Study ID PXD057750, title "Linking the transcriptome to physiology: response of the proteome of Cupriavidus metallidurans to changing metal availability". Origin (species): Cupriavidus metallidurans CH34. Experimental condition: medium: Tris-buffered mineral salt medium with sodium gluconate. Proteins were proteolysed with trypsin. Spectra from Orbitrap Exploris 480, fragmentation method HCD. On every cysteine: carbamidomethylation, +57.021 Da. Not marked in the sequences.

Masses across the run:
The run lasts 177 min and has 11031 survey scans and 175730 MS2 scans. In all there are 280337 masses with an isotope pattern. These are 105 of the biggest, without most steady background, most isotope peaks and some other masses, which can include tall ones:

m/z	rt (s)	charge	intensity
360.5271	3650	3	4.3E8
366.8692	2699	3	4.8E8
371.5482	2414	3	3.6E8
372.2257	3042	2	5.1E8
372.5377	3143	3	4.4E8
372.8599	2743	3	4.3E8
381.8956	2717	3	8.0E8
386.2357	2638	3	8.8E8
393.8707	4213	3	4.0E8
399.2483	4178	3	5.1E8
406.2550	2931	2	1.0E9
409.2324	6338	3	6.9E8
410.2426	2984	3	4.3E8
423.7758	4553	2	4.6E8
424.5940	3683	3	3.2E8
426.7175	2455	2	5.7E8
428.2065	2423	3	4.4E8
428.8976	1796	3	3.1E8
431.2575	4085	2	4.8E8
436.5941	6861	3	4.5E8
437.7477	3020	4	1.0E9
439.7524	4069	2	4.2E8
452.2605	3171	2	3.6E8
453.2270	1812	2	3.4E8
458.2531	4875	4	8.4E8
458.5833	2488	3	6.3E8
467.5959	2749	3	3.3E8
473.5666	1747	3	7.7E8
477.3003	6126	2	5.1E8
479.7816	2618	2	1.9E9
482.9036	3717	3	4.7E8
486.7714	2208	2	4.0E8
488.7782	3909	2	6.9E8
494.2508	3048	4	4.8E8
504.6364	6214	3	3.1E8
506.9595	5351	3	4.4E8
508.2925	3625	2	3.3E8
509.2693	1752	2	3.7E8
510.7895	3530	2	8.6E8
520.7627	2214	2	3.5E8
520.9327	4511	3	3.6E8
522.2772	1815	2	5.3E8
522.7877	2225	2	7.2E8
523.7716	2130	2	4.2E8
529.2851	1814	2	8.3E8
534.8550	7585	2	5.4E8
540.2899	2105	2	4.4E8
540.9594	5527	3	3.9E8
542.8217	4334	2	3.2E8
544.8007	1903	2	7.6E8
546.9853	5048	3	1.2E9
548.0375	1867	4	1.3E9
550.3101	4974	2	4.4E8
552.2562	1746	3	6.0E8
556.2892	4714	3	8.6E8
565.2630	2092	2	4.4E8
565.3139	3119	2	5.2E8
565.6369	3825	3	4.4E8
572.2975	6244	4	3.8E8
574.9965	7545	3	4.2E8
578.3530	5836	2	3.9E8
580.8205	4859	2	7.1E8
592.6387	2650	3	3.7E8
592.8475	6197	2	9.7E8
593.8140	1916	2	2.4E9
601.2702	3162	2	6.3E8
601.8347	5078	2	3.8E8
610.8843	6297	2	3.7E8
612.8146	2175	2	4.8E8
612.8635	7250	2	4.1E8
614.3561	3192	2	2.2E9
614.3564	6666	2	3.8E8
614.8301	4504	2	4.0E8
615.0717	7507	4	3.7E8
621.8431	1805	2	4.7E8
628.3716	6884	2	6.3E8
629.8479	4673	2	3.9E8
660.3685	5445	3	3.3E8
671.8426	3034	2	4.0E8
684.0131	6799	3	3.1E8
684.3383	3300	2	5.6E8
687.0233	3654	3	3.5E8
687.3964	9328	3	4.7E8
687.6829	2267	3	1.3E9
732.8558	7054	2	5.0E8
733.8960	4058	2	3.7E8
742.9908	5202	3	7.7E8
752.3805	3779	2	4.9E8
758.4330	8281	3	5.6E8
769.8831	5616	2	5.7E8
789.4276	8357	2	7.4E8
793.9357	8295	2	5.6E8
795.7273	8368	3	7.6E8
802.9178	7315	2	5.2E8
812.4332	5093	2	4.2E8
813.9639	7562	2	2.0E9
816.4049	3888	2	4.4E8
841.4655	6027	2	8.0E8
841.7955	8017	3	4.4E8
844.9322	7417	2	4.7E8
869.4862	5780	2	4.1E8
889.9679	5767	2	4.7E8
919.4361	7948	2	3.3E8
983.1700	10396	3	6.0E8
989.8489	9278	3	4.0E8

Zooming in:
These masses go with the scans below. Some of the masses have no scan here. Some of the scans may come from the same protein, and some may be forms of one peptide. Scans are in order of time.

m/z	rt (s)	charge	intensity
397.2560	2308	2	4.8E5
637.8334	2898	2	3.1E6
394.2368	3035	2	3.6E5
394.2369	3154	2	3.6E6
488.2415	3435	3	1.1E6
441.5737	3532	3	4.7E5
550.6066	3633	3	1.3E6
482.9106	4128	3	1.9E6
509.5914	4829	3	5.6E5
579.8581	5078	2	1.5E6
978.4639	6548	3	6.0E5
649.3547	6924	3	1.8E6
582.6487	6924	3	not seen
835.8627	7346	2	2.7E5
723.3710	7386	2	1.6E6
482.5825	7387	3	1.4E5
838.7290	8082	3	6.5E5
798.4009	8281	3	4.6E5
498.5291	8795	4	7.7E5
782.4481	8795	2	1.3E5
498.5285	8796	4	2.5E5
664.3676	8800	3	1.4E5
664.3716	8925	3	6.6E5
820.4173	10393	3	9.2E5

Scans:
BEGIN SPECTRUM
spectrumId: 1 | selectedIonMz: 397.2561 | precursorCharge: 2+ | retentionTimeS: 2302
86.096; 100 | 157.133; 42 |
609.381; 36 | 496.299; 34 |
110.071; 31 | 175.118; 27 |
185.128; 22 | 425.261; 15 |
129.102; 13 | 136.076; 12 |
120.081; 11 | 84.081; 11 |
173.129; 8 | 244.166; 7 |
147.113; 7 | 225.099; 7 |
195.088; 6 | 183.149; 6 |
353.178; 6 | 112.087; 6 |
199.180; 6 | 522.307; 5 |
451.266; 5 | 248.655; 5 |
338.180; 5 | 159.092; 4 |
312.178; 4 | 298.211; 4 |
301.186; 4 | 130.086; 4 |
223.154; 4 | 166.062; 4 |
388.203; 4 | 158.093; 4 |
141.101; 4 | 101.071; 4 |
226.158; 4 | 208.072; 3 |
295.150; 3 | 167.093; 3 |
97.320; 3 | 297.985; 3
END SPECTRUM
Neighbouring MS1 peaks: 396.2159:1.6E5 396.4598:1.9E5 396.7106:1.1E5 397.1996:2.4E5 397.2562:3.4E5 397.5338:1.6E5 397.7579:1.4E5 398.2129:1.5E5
Interpretation: ALLAIHR
Conf.: 99%
Protein: Amidase (Rmet_1873, Q1LM74)
What each peak is:
175.12,y1+
312.18,y2+
425.26,y3+
496.30,y4+
248.66,y4++
609.38,y5+
185.13,b2+
298.21,b3+
158.09,y1-NH3+
295.15,y2-NH3+
157.13,a2+
86.10,Imm-L/I
110.07,Imm-H
112.09,Imm-R-NH3

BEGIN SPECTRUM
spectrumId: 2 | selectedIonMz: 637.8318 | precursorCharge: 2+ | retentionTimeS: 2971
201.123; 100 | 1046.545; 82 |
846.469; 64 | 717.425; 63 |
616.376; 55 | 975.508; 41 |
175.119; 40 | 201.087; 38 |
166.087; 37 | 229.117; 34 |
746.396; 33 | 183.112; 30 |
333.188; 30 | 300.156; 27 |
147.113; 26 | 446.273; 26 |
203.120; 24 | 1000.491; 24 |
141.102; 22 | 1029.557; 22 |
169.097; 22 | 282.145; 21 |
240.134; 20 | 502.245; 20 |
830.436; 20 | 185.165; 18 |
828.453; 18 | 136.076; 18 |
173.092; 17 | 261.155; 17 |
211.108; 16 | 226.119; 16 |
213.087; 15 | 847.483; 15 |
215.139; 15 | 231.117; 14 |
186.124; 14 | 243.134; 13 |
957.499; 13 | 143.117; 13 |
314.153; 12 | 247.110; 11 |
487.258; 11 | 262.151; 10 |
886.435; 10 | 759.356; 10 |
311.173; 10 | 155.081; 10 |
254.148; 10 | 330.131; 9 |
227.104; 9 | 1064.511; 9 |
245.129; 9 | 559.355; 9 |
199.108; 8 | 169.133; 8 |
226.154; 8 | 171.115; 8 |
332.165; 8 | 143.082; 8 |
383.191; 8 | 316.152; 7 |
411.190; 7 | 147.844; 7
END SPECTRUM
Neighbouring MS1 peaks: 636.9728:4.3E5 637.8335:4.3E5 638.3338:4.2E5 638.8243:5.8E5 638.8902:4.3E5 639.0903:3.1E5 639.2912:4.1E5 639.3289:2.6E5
Interpretation: EVAEETGLIASR
Conf.: 99%
Protein: dATP pyrophosphohydrolase protein (ntpA, Q1LRG0)
What each peak is:
175.12,y1+
262.15,y2+
333.19,y3+
446.27,y4+
559.36,y5+
616.38,y6+
717.43,y7+
846.47,y8+
975.51,y9+
1046.55,y10+
229.12,b2+
300.16,b3+
828.45,y8-H2O+
957.50,y9-H2O+
211.11,b2-H2O+
282.15,b3-H2O+
411.19,b4-H2O+
201.12,a2+
173.09,internal-AE-CO
201.09,internal-AE
330.13,internal-AEE

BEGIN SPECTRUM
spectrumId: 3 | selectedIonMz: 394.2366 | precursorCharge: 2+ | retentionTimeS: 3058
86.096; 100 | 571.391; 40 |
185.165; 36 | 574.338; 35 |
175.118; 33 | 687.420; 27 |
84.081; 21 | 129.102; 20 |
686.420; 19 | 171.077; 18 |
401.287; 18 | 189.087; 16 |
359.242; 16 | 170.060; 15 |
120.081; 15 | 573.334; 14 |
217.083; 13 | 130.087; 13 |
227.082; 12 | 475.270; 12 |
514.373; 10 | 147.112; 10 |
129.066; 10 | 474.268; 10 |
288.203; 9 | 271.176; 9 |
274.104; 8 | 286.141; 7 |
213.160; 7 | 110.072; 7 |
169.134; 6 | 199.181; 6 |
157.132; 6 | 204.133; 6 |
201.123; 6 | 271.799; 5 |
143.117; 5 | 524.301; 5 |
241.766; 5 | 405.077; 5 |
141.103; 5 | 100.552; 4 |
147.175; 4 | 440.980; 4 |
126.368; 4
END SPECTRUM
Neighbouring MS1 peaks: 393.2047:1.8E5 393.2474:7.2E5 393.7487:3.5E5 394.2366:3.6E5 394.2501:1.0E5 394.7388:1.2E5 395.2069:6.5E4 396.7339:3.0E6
Interpretation: TN(+0.98)GLLLR
Conf.: 99%
Protein: Amidase (Rmet_1873, Q1LM74)
What each peak is:
175.12,y1+
288.20,y2+
401.29,y3+
514.37,y4+
571.39,y5+
686.42,y6+
217.08,b2+
274.10,b3+
271.18,y2-NH3+
189.09,a2+
286.14,internal-N(+0.98)GL
86.10,Imm-L/I

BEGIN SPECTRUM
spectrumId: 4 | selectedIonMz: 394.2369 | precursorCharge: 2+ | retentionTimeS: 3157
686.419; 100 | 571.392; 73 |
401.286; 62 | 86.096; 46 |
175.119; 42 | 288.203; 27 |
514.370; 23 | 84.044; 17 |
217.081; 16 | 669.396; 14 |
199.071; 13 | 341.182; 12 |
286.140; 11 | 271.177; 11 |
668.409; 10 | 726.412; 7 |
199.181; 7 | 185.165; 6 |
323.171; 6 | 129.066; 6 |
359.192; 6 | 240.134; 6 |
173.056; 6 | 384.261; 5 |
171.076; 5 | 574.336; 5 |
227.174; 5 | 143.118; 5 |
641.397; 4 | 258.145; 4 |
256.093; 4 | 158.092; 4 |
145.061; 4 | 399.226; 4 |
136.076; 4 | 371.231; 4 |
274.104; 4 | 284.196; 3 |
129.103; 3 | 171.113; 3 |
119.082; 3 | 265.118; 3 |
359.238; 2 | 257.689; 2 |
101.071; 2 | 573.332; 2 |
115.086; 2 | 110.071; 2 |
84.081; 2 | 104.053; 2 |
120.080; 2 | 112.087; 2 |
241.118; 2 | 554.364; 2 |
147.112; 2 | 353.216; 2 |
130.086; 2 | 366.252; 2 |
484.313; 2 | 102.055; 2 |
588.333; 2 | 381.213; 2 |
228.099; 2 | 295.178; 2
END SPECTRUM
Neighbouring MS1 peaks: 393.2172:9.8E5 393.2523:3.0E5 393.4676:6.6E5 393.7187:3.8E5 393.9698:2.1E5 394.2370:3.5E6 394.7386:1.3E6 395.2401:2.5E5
The same precursor as scan 3, but 2 min later. Recurring here: that scan's b2+, b3+, y1+, y2+, y3+, y4+, y5+ and y6+.
Interpretation: TN(+0.98)GLLLR
Conf.: 99%
Protein: Amidase (Rmet_1873, Q1LM74)
What each peak is:
175.12,y1+
288.20,y2+
401.29,y3+
514.37,y4+
257.69,y4++
571.39,y5+
686.42,y6+
217.08,b2+
274.10,b3+
158.09,y1-NH3+
271.18,y2-NH3+
384.26,y3-NH3+
554.36,y5-NH3+
669.40,y6-NH3+
199.07,b2-H2O+
256.09,b3-H2O+
143.12,internal-GL-CO
145.06,internal-N(+0.98)G-CO
171.11,internal-GL
173.06,internal-N(+0.98)G
199.18,internal-LL-CO
227.17,internal-LL
284.20,internal-GLL
286.14,internal-N(+0.98)GL
399.23,internal-N(+0.98)GLL
86.10,Imm-L/I
112.09,Imm-R-NH3

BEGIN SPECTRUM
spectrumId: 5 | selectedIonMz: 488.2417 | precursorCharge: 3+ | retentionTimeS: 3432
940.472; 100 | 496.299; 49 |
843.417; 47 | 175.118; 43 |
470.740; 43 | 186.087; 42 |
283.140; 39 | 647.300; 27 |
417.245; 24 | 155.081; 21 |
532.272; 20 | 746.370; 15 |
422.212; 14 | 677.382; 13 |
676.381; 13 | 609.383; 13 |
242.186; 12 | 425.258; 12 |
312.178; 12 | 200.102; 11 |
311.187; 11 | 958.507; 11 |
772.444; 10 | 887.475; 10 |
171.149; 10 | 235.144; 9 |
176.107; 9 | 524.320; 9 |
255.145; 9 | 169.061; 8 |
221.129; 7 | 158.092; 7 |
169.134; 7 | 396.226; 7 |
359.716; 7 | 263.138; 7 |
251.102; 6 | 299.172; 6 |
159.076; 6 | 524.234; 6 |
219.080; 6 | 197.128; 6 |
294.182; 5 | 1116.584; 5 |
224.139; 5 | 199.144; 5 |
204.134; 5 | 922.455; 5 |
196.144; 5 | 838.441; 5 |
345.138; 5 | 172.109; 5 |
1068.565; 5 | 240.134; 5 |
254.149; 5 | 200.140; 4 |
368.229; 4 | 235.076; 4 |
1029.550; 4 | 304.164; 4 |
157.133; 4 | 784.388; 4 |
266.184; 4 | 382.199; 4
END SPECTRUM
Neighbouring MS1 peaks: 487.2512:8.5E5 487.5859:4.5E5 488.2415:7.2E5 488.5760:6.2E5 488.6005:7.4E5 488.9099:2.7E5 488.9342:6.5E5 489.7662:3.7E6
Interpretation: GAAM(+15.99)SAADYIALHR
Conf.: 99%
Protein: Amidase (Rmet_1873, Q1LM74)
What each peak is:
175.12,y1+
312.18,y2+
425.26,y3+
496.30,y4+
609.38,y5+
772.44,y6+
887.48,y7+
958.51,y8+
1029.55,y9+
1116.58,y10+
200.10,b3+
158.09,y1-NH3+
283.14,b4-CH4SO+
172.11,a3+
345.14,internal-SAAD

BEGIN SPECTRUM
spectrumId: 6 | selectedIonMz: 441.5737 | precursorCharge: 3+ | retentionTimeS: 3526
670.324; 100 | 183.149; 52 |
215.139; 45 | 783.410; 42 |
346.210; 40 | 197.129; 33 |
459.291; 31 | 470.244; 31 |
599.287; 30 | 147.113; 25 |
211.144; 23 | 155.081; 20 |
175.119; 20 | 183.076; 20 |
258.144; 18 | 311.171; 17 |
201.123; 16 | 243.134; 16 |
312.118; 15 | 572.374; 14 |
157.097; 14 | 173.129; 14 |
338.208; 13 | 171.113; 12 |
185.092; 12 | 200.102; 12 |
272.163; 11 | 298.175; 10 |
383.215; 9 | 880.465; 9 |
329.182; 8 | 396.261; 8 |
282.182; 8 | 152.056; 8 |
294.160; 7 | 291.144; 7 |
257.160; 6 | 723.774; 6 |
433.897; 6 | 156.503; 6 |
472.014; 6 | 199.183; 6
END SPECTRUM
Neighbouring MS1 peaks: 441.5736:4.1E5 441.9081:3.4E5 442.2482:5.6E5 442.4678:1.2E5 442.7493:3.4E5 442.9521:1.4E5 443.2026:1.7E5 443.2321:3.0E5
Interpretation: ELLSPLAESAHR
Conf.: 99%
Protein: Nucleotide-binding protein Rmet_0297 (Rmet_0297, Q1LRP3)
What each peak is:
175.12,y1+
383.22,y3+
470.24,y4+
599.29,y5+
670.32,y6+
783.41,y7+
880.47,y8+
243.13,b2+
291.14,y5-H2O++
338.21,b3-H2O+
215.14,a2+
282.18,internal-PLA
298.18,internal-LSP

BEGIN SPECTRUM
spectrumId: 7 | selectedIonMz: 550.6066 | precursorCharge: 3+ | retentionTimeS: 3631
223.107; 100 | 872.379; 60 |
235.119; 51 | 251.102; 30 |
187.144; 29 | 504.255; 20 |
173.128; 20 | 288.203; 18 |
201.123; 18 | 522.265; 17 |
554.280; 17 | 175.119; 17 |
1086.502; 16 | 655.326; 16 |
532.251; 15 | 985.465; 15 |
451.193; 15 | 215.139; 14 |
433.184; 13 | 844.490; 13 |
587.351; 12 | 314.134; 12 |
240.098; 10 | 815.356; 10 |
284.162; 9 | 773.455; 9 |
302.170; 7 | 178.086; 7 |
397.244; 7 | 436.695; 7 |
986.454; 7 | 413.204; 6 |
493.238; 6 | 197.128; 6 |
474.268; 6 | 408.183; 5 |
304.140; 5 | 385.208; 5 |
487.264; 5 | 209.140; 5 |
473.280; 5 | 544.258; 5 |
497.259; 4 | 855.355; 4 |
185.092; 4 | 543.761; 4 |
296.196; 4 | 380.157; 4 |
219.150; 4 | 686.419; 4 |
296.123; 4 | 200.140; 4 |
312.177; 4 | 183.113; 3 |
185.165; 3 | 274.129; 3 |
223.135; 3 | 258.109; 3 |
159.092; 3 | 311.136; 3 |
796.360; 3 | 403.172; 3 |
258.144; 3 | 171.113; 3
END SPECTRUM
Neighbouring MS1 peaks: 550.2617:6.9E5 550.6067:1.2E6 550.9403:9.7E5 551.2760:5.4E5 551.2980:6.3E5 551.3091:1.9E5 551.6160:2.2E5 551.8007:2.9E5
Interpretation: SYLTVTIGCTGGQHR
Conf.: 99%
Protein: Nucleotide-binding protein Rmet_0297 (Rmet_0297, Q1LRP3)
What each peak is:
175.12,y1+
312.18,y2+
497.26,y4+
554.28,y5+
655.33,y6+
815.36,y7+
408.18,y7++
872.38,y8+
436.70,y8++
985.47,y9+
493.24,y9++
1086.50,y10+
543.76,y10++
251.10,b2+
855.36,y8-NH3+
223.11,a2+
171.11,internal-IG
173.13,internal-TV-CO
183.11,internal-TV-H2O
187.14,internal-LT-CO
197.13,internal-LT-H2O
201.12,internal-TV
215.14,internal-LT
284.16,internal-TVT-H2O
302.17,internal-TVT
544.26,y10++ 13C
Another precursor seems to contribute: EQASVIADIR/2 at m/z 551.30, with b2+ 258.11, y2+ 288.20, y4+ 474.27, y5+ 587.35, y6+ 686.42, y7+ 773.46, y8+ 844.49

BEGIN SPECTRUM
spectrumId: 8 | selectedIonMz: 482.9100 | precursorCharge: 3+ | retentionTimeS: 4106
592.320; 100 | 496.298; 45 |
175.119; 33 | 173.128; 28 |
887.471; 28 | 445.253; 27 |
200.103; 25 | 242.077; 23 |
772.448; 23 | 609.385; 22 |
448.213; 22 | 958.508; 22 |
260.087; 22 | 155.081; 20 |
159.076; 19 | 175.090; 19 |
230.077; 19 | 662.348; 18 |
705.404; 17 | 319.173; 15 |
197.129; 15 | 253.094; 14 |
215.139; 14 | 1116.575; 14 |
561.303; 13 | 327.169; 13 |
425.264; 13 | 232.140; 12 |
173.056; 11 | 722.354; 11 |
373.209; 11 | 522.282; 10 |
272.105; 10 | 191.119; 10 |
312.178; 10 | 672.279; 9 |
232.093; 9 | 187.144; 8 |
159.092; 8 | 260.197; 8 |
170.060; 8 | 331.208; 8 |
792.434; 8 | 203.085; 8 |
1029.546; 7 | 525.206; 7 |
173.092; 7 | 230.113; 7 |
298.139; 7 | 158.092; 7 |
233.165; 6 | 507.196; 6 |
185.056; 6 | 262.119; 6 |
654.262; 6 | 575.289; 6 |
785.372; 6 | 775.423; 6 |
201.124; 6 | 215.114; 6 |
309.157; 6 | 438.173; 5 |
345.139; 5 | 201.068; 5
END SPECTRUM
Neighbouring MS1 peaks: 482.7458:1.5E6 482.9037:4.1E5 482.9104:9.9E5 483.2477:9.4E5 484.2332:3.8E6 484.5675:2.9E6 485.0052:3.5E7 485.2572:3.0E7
Relative to scan 5, this peptide measures about 16.00 Da lighter. Recurring here: scan 5's y3+, y4+, y5+, y6+, y7+, y8+, y9+ and y10+.
Interpretation: GAAMSAADYIALHR
Conf.: 99%
Protein: Amidase (Rmet_1873, Q1LM74)
What each peak is:
175.12,y1+
312.18,y2+
425.26,y3+
496.30,y4+
609.39,y5+
772.45,y6+
887.47,y7+
958.51,y8+
1029.55,y9+
1116.58,y10+
200.10,b3+
158.09,y1-NH3+
230.11,internal-SAA
345.14,internal-SAAD
Another precursor seems to contribute: DHGQSFLTLESGR/3 at m/z 482.90, with y2+ 232.14, b2+ 253.09, y3+ 319.17, b4+ 438.17, y4+ 448.21, b5+ 525.21, y6+ 662.35

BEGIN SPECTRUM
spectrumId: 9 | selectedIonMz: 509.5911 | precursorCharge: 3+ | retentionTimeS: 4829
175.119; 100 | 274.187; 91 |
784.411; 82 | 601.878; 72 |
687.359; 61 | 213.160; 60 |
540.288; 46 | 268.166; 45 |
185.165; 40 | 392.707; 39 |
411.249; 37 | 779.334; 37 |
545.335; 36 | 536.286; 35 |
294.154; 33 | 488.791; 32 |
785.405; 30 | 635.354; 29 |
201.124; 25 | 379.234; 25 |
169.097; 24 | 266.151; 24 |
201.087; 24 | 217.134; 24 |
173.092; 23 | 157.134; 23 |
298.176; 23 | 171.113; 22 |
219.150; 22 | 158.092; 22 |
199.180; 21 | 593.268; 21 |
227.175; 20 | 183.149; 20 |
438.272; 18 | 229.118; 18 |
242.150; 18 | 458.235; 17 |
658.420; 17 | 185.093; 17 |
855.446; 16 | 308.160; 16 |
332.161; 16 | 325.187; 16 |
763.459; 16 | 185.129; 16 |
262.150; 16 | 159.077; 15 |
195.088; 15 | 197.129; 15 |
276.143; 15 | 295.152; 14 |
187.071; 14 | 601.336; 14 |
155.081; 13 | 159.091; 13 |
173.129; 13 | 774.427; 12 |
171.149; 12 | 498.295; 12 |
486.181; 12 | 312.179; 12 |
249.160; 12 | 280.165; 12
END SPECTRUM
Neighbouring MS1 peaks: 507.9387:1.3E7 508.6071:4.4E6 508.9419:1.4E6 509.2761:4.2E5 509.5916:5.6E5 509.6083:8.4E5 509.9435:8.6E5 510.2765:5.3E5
Interpretation: HGVPSDADLVFDVR
Conf.: 99%
Protein: Nucleotide-binding protein Rmet_0297 (Rmet_0297, Q1LRP3)
What each peak is:
175.12,y1+
274.19,y2+
536.29,y4+
635.35,y5+
195.09,b2+
294.15,b3+
593.27,b6+
779.33,b8+
158.09,y1-NH3+
276.14,b3-H2O+
486.18,internal-PSDAD

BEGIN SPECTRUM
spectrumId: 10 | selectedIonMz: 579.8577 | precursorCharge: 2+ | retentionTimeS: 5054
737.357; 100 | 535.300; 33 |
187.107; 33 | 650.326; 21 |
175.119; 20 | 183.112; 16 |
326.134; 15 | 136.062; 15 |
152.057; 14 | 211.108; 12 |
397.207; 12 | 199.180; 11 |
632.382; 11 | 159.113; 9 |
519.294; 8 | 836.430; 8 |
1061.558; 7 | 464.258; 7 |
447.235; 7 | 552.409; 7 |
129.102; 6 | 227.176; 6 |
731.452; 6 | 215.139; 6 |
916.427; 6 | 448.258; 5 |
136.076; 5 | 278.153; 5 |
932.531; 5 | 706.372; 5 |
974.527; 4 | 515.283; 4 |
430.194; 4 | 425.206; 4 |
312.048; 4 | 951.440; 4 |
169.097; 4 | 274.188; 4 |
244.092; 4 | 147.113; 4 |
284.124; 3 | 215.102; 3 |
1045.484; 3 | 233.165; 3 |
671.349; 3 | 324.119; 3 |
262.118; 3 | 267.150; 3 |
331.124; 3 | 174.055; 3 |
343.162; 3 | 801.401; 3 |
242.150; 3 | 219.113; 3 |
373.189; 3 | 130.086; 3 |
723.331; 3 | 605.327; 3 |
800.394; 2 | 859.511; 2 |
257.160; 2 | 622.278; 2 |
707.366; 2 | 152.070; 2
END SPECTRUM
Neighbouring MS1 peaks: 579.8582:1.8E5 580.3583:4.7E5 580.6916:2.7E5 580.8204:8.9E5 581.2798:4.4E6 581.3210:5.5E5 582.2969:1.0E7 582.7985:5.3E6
Interpretation: IILITGISGSGK
Conf.: 90%
Protein: Nucleotide-binding protein Rmet_0297 (Rmet_0297, Q1LRP3)
What each peak is:
147.11,y1+
605.33,y7+
706.37,y8+
227.18,b2+
129.10,y1-H2O+
130.09,y1-NH3+
187.11,y2-NH3+
199.18,a2+
Another precursor seems to contribute: VSDQVIAGLMK/2 at m/z 580.82, with y2+ 278.15, b4+ 430.19, y4+ 448.26, y5+ 519.29, y6+ 632.38, y7+ 731.45, y8+ 859.51

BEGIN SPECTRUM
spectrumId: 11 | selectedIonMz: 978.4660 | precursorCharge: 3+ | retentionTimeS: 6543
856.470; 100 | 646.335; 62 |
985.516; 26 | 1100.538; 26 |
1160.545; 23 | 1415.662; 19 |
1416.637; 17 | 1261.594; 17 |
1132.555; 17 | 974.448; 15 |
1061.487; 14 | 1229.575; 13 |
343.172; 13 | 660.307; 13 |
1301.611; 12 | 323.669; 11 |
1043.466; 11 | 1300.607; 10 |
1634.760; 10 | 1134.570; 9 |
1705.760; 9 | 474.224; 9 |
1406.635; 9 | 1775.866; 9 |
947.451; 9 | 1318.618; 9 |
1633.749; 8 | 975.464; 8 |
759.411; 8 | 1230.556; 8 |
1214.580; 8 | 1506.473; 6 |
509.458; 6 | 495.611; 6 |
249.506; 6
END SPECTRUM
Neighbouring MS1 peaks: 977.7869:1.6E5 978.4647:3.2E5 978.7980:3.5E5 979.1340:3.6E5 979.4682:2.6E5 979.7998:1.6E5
Interpretation: ADRPGYWQSVTGSLDAEDEPLPMTAAR
Conf.: 99%
Protein: dATP pyrophosphohydrolase protein (ntpA, Q1LRG0)
What each peak is:
646.34,y6+
323.67,y6++
759.41,y7+
856.47,y8+
985.52,y9+
1100.54,y10+
1229.58,y11+
1300.61,y12+
1415.66,y13+
343.17,b3+
660.31,b6+
974.45,b8+
1061.49,b9+
1160.55,b10+
1261.59,b11+
1318.62,b12+
1633.75,b15+
1043.47,b9-H2O+
1301.61,b12-NH3+
1132.56,a10+
1634.76,b15+ 13C

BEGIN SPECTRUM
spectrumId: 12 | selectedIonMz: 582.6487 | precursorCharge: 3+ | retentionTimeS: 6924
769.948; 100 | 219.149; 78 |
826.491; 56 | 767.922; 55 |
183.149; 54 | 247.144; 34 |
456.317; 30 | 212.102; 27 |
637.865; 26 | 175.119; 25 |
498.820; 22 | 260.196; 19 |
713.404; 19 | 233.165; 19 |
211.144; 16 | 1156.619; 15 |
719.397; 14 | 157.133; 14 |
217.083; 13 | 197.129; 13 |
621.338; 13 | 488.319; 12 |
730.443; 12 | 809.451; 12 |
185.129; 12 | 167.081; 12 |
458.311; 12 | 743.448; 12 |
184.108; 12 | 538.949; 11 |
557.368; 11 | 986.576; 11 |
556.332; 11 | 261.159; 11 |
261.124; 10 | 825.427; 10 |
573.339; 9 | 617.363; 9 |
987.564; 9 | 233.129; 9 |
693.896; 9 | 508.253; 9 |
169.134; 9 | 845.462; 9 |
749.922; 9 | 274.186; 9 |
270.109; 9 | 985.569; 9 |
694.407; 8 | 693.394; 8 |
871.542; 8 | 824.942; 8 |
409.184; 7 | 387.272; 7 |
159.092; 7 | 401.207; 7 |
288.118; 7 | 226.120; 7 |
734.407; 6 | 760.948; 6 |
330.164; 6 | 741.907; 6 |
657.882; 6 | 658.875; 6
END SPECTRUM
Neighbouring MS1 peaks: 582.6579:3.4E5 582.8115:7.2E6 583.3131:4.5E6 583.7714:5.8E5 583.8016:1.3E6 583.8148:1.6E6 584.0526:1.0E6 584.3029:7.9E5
Interpretation: PNPYYDLALRPLTGR
Conf.: 99%
Protein: Nucleotide-binding protein Rmet_0297 (Rmet_0297, Q1LRP3)
What each peak is:
175.12,y1+
498.82,y9++
556.33,y10++
637.87,y11++
719.40,y12++
767.92,y13++
824.94,y14++
212.10,b2+
184.11,a2+

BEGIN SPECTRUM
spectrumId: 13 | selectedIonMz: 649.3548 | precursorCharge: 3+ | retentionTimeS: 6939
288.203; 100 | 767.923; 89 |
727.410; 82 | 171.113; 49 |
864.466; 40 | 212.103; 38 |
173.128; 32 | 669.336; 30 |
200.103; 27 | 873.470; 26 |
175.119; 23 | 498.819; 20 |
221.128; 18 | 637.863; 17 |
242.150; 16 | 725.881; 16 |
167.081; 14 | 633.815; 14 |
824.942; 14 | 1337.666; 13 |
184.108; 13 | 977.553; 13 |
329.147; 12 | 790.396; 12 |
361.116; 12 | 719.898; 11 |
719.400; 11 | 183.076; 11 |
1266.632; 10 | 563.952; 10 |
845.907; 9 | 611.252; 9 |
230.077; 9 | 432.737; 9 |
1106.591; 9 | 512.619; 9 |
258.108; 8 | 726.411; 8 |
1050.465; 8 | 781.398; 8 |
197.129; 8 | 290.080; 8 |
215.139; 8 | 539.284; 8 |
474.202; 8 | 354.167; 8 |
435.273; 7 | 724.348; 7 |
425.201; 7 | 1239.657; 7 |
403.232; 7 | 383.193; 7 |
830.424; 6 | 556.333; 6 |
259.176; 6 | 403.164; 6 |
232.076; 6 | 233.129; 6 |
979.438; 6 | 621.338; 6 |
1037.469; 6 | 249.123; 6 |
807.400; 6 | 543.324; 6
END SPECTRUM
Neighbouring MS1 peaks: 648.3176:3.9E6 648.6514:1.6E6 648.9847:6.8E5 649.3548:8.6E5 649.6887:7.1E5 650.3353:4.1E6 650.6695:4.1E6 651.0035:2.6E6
Against scan 12, this peptide measures about 200.12 Da heavier. Recurring here: scan 12's y1+, y9++, y10++, y11++, y12++, y13++ and y14++.
Interpretation: SLPNPYYDLALRPLTGR
Conf.: 99%
Protein: Nucleotide-binding protein Rmet_0297 (Rmet_0297, Q1LRP3)
What each peak is:
175.12,y1+
543.32,y5+
498.82,y9++
556.33,y10++
637.86,y11++
719.40,y12++
767.92,y13++
824.94,y14++
873.47,y15++
864.47,y15-H2O++
173.13,a2+
719.90,y12++ 13C

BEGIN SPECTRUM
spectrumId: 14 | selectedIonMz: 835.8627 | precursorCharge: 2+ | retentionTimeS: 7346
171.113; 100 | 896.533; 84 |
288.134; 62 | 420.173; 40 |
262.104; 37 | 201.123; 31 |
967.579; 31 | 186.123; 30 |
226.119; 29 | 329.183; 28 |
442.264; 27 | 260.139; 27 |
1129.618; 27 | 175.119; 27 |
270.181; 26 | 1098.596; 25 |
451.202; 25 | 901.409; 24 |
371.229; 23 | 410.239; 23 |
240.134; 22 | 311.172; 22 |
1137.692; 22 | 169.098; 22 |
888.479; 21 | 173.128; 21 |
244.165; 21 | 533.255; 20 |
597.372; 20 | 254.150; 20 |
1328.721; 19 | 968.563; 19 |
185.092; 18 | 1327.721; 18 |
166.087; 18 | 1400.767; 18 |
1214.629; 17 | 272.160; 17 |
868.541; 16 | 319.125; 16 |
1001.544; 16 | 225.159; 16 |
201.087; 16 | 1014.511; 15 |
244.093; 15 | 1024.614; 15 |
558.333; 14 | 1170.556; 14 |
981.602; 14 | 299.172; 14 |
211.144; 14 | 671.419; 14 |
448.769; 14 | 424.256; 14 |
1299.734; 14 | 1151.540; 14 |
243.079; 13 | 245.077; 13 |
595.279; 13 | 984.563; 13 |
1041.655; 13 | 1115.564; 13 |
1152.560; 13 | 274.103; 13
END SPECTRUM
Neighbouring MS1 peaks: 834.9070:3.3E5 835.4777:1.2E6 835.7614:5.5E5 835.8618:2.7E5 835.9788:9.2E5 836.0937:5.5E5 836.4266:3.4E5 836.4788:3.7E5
Interpretation: no reliable match

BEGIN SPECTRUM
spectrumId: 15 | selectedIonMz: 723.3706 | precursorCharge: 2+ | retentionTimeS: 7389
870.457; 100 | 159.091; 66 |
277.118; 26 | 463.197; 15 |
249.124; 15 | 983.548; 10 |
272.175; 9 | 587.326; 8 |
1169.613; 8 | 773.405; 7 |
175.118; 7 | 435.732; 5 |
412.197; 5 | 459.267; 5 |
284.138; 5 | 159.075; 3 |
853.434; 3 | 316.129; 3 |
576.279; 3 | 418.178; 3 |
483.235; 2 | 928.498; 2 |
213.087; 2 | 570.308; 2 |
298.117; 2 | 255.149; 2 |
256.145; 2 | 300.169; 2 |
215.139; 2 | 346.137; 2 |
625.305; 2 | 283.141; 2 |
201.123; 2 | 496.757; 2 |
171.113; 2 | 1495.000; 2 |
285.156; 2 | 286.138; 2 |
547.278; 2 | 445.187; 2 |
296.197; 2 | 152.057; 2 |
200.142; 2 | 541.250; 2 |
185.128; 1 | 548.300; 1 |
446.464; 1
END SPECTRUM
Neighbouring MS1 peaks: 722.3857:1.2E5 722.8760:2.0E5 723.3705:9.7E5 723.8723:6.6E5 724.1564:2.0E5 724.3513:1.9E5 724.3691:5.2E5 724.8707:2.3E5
Interpretation: FEWLPWQAAAAR
Conf.: 99%
Protein: dATP pyrophosphohydrolase protein (ntpA, Q1LRG0)
What each peak is:
175.12,y1+
459.27,y5+
587.33,y6+
773.41,y7+
870.46,y8+
435.73,y8++
983.55,y9+
1169.61,y10+
277.12,b2+
463.20,b3+
576.28,b4+
300.17,y3-NH3+
853.43,y8-NH3+
445.19,b3-H2O+
249.12,a2+
256.15,internal-PW-CO
284.14,internal-PW
285.16,internal-AAAA
298.12,internal-EW-H2O
316.13,internal-EW
412.20,internal-PWQ
483.24,internal-PWQA
625.31,internal-PWQAAA
159.09,Imm-W

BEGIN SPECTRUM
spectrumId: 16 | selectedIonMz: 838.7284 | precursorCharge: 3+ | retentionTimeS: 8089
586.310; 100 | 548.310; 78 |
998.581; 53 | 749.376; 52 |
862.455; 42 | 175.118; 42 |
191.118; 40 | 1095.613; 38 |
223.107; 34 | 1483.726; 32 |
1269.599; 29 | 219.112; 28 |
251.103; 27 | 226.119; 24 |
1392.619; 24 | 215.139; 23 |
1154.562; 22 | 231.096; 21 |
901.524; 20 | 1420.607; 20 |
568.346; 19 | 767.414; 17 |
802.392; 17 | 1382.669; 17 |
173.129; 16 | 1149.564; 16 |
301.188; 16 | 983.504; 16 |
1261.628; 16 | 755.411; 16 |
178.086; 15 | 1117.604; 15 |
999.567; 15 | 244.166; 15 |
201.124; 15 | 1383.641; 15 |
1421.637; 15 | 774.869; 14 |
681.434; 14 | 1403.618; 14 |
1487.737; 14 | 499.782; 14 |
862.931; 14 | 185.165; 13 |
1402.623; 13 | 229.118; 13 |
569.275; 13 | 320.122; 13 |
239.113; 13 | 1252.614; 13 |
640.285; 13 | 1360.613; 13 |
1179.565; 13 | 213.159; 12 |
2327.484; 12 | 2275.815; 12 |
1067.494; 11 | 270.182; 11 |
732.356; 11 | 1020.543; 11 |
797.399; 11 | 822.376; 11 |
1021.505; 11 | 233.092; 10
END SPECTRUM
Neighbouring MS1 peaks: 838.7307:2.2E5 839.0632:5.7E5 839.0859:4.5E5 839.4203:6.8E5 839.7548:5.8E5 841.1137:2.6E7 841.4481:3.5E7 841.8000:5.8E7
Interpretation: YSLTDWQHTIDYEIYPQWR
Conf.: 99%
Protein: dATP pyrophosphohydrolase protein (ntpA, Q1LRG0)
What each peak is:
175.12,y1+
586.31,y4+
749.38,y5+
862.46,y6+
1154.56,y8+
1269.60,y9+
1382.67,y10+
1483.73,y11+
251.10,b2+
1360.61,b11+
569.28,y4-NH3+
732.36,y5-NH3+
802.39,y12-NH3++
1067.49,y16-NH3++
233.09,b2-H2O+
223.11,a2+

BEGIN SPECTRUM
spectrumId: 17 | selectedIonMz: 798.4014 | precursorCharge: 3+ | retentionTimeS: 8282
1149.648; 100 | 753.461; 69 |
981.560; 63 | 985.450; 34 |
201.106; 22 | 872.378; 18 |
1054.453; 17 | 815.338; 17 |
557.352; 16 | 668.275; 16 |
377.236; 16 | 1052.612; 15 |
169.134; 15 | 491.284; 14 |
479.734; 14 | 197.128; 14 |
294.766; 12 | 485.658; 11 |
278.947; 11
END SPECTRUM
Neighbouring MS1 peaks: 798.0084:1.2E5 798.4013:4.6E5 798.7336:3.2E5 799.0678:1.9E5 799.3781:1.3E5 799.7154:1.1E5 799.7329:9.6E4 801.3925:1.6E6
Interpretation: NTEHWFGLCVPAPMPVTLAPR
Conf.: 90%
Protein: dATP pyrophosphohydrolase protein (ntpA, Q1LRG0)
What each peak is:
753.46,y7+
377.24,y7++
981.56,y9+
491.28,y9++
1052.61,y10+
1149.65,y11+
668.28,b5+
815.34,b6+
872.38,b7+
985.45,b8+
169.13,internal-VP-CO
197.13,internal-VP

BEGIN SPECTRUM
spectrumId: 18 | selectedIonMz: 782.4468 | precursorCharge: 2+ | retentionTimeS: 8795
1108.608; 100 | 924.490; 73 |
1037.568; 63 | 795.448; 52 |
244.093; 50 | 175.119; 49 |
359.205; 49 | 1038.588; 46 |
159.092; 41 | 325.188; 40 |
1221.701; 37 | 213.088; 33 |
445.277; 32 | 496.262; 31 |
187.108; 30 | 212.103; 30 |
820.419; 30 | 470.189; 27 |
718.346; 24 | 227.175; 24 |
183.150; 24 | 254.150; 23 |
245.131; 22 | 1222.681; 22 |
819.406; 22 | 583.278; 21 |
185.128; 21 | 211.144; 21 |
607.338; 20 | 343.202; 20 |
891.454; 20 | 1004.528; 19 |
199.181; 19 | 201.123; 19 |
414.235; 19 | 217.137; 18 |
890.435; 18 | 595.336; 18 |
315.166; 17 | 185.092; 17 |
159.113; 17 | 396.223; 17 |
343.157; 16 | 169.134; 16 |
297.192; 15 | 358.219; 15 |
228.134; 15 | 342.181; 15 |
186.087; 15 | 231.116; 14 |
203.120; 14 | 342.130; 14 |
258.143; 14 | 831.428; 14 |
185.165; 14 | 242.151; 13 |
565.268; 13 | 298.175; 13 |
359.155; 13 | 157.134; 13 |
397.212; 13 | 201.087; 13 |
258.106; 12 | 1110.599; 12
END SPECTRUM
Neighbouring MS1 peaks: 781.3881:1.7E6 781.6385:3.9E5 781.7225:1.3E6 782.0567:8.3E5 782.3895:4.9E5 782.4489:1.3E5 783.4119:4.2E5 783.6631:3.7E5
Interpretation: LGTALALESLVHPSR
Conf.: 99%
Protein: Amidase (Rmet_1873, Q1LM74)
What each peak is:
175.12,y1+
359.21,y3+
496.26,y4+
595.34,y5+
795.45,y7+
924.49,y8+
1037.57,y9+
1108.61,y10+
1221.70,y11+
343.20,b4+
342.18,y3-NH3+
254.15,b3-H2O+
325.19,b4-H2O+

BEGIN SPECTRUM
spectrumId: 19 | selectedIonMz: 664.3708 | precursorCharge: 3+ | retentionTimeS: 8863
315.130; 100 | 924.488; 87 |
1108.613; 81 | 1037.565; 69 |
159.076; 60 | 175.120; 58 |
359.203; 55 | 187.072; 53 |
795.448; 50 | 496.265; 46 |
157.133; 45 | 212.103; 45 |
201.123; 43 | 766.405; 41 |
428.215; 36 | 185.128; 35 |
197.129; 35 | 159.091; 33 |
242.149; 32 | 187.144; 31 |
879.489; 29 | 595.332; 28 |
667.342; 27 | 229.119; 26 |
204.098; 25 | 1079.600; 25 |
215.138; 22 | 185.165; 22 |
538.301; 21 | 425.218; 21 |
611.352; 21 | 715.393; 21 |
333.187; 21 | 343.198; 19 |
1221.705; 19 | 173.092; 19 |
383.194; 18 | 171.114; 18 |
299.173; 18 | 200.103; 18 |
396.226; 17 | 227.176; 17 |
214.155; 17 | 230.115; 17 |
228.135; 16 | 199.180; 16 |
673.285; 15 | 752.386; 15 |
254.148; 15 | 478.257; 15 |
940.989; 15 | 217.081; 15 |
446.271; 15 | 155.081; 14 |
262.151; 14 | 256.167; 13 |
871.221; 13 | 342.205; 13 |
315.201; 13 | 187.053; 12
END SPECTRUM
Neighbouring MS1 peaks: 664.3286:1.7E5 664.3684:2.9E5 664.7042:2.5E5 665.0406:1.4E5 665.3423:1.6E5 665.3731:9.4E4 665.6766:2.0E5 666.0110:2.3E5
Relative to scan 18, the neutral mass is about 427.21 Da heavier. Recurring here: scan 18's y3+, y4+, y5+, y7+, y8+, y9+, y10+ and y11+.
Interpretation: DAQLLGTALALESLVHPSR
Conf.: 99%
Protein: Amidase (Rmet_1873, Q1LM74)
What each peak is:
175.12,y1+
262.15,y2+
359.20,y3+
496.27,y4+
595.33,y5+
795.45,y7+
924.49,y8+
1037.57,y9+
1108.61,y10+
1221.71,y11+
611.35,y11++
187.07,b2+
315.13,b3+
428.22,b4+
478.26,y4-H2O+
159.08,a2+
155.08,internal-TA-H2O
157.13,internal-AL-CO
171.11,internal-LG
173.09,internal-TA
185.13,internal-AL
199.18,internal-LL-CO
200.10,internal-AQ
201.12,internal-SL
212.10,internal-GTA-H2O
214.16,internal-QL-CO
217.08,internal-ES
227.18,internal-LL
230.12,internal-GTA
242.15,internal-QL
256.17,internal-ALA
343.20,internal-LGTA

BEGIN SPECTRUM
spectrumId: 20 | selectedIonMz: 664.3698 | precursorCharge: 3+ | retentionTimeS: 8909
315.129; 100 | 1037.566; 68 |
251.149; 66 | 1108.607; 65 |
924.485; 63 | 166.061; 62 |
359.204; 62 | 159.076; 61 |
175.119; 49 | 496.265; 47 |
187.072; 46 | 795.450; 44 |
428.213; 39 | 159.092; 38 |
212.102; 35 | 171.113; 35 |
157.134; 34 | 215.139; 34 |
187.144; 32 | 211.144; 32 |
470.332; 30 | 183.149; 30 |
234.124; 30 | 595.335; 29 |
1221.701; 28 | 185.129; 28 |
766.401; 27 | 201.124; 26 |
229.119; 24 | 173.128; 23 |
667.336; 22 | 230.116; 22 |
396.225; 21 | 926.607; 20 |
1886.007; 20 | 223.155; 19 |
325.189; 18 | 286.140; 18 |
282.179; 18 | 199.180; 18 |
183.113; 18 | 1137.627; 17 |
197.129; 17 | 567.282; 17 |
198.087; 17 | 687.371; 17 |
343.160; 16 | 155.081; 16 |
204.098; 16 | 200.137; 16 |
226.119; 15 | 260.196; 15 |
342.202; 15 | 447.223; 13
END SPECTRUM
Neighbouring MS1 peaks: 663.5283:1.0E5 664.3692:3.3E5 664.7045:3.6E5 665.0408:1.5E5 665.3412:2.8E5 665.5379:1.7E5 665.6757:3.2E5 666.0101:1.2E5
Same precursor as scan 19. Recurring here: that scan's y3+, y4+, y5+, y7+, y8+, y9+, y10+ and y11+.
Interpretation: DAQLLGTALALESLVHPSR
Conf.: 99%
Protein: Amidase (Rmet_1873, Q1LM74)
What each peak is:
175.12,y1+
359.20,y3+
496.27,y4+
595.34,y5+
795.45,y7+
924.49,y8+
1037.57,y9+
1108.61,y10+
1221.70,y11+
187.07,b2+
315.13,b3+
428.21,b4+
159.08,a2+
157.13,internal-AL-CO
171.11,internal-LG
173.13,internal-SL-CO
183.11,internal-SL-H2O
185.13,internal-AL
201.12,internal-SL
212.10,internal-GTA-H2O
230.12,internal-GTA

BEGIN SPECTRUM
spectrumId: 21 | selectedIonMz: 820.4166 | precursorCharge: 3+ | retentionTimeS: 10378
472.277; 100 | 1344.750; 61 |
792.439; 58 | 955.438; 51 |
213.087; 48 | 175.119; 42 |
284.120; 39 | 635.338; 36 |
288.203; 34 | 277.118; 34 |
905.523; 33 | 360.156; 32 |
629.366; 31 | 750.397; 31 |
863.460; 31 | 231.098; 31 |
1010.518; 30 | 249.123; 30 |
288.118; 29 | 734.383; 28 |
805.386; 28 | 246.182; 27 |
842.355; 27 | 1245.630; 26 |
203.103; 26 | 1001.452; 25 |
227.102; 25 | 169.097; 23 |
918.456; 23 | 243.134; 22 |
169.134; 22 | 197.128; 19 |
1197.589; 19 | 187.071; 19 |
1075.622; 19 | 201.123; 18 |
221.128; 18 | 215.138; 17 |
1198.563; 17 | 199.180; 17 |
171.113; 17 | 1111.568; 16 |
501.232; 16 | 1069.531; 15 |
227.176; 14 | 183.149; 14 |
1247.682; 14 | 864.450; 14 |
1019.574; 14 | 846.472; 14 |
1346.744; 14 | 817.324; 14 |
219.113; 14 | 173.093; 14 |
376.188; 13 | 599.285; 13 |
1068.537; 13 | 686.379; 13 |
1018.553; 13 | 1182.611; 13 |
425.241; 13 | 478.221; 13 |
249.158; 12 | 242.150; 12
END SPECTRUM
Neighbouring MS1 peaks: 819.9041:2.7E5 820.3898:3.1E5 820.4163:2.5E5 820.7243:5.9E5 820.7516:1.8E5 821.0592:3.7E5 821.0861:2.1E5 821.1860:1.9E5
Interpretation: DAPVIDFLQSQPMVLAMAEDIR
Conf.: 90%
Protein: Nucleotide-binding protein Rmet_0297 (Rmet_0297, Q1LRP3)
What each peak is:
175.12,y1+
288.20,y2+
805.39,y7+
1245.63,y11+
187.07,b2+
284.12,b3+
1068.54,b10-H2O+
Another precursor seems to contribute: TEGVADDELAFEATFEVYPEVK/3 at m/z 820.39, with b2+ 231.10, y2+ 246.18, b3+ 288.12, y4+ 472.28, y5+ 635.34, b8+ 817.32, y8+ 1010.52, y9+ 1111.57

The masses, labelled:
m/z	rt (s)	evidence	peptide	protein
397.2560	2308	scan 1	ALLAIHR	Amidase (Q1LM74)
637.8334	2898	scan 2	EVAEETGLIASR	ntpA
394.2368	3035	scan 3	TN(+0.98)GLLLR	Amidase (Q1LM74)
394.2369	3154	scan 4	TN(+0.98)GLLLR	Amidase (Q1LM74)
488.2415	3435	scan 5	GAAM(+15.99)SAADYIALHR	Amidase (Q1LM74)
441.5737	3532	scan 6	ELLSPLAESAHR	Rmet_0297
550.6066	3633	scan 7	SYLTVTIGCTGGQHR	Rmet_0297
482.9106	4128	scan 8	GAAMSAADYIALHR	Amidase (Q1LM74)
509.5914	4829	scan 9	HGVPSDADLVFDVR	Rmet_0297
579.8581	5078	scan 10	IILITGISGSGK	Rmet_0297
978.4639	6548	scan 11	ADRPGYWQSVTGSLDAEDEPLPMTAAR	ntpA
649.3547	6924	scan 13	SLPNPYYDLALRPLTGR	Rmet_0297
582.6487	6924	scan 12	PNPYYDLALRPLTGR	Rmet_0297
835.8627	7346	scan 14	unlabelled	-
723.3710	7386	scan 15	FEWLPWQAAAAR	ntpA
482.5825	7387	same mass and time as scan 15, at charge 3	FEWLPWQAAAAR	ntpA
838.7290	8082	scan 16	YSLTDWQHTIDYEIYPQWR	ntpA
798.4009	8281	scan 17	NTEHWFGLCVPAPMPVTLAPR	ntpA
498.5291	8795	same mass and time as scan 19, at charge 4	DAQLLGTALALESLVHPSR	Amidase (Q1LM74)
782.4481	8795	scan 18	LGTALALESLVHPSR	Amidase (Q1LM74)
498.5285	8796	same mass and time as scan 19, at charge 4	DAQLLGTALALESLVHPSR	Amidase (Q1LM74)
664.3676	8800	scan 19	DAQLLGTALALESLVHPSR	Amidase (Q1LM74)
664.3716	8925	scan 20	DAQLLGTALALESLVHPSR	Amidase (Q1LM74)
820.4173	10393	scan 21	DAPVIDFLQSQPMVLAMAEDIR	Rmet_0297

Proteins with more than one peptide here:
- Scans 1, 3, 4, 5, 8, 18, 19 and 20: 5 peptides of Amidase (Rmet_1873, Q1LM74). These scans cover residues 310-316, 330-343, 387-393 and 429-447 of its 450 residues.
- Scans 2, 11, 15, 16 and 17: 5 peptides of dATP pyrophosphohydrolase protein (ntpA, Q1LRG0). These scans cover residues 36-93, 103-123 and 128-139 of its 173 residues.
- Scans 6, 7, 9, 10, 12, 13 and 21: 7 peptides of Nucleotide-binding protein Rmet_0297 (Rmet_0297, Q1LRP3). These scans cover residues 3-14, 132-143, 185-237 and 253-267 of its 296 residues.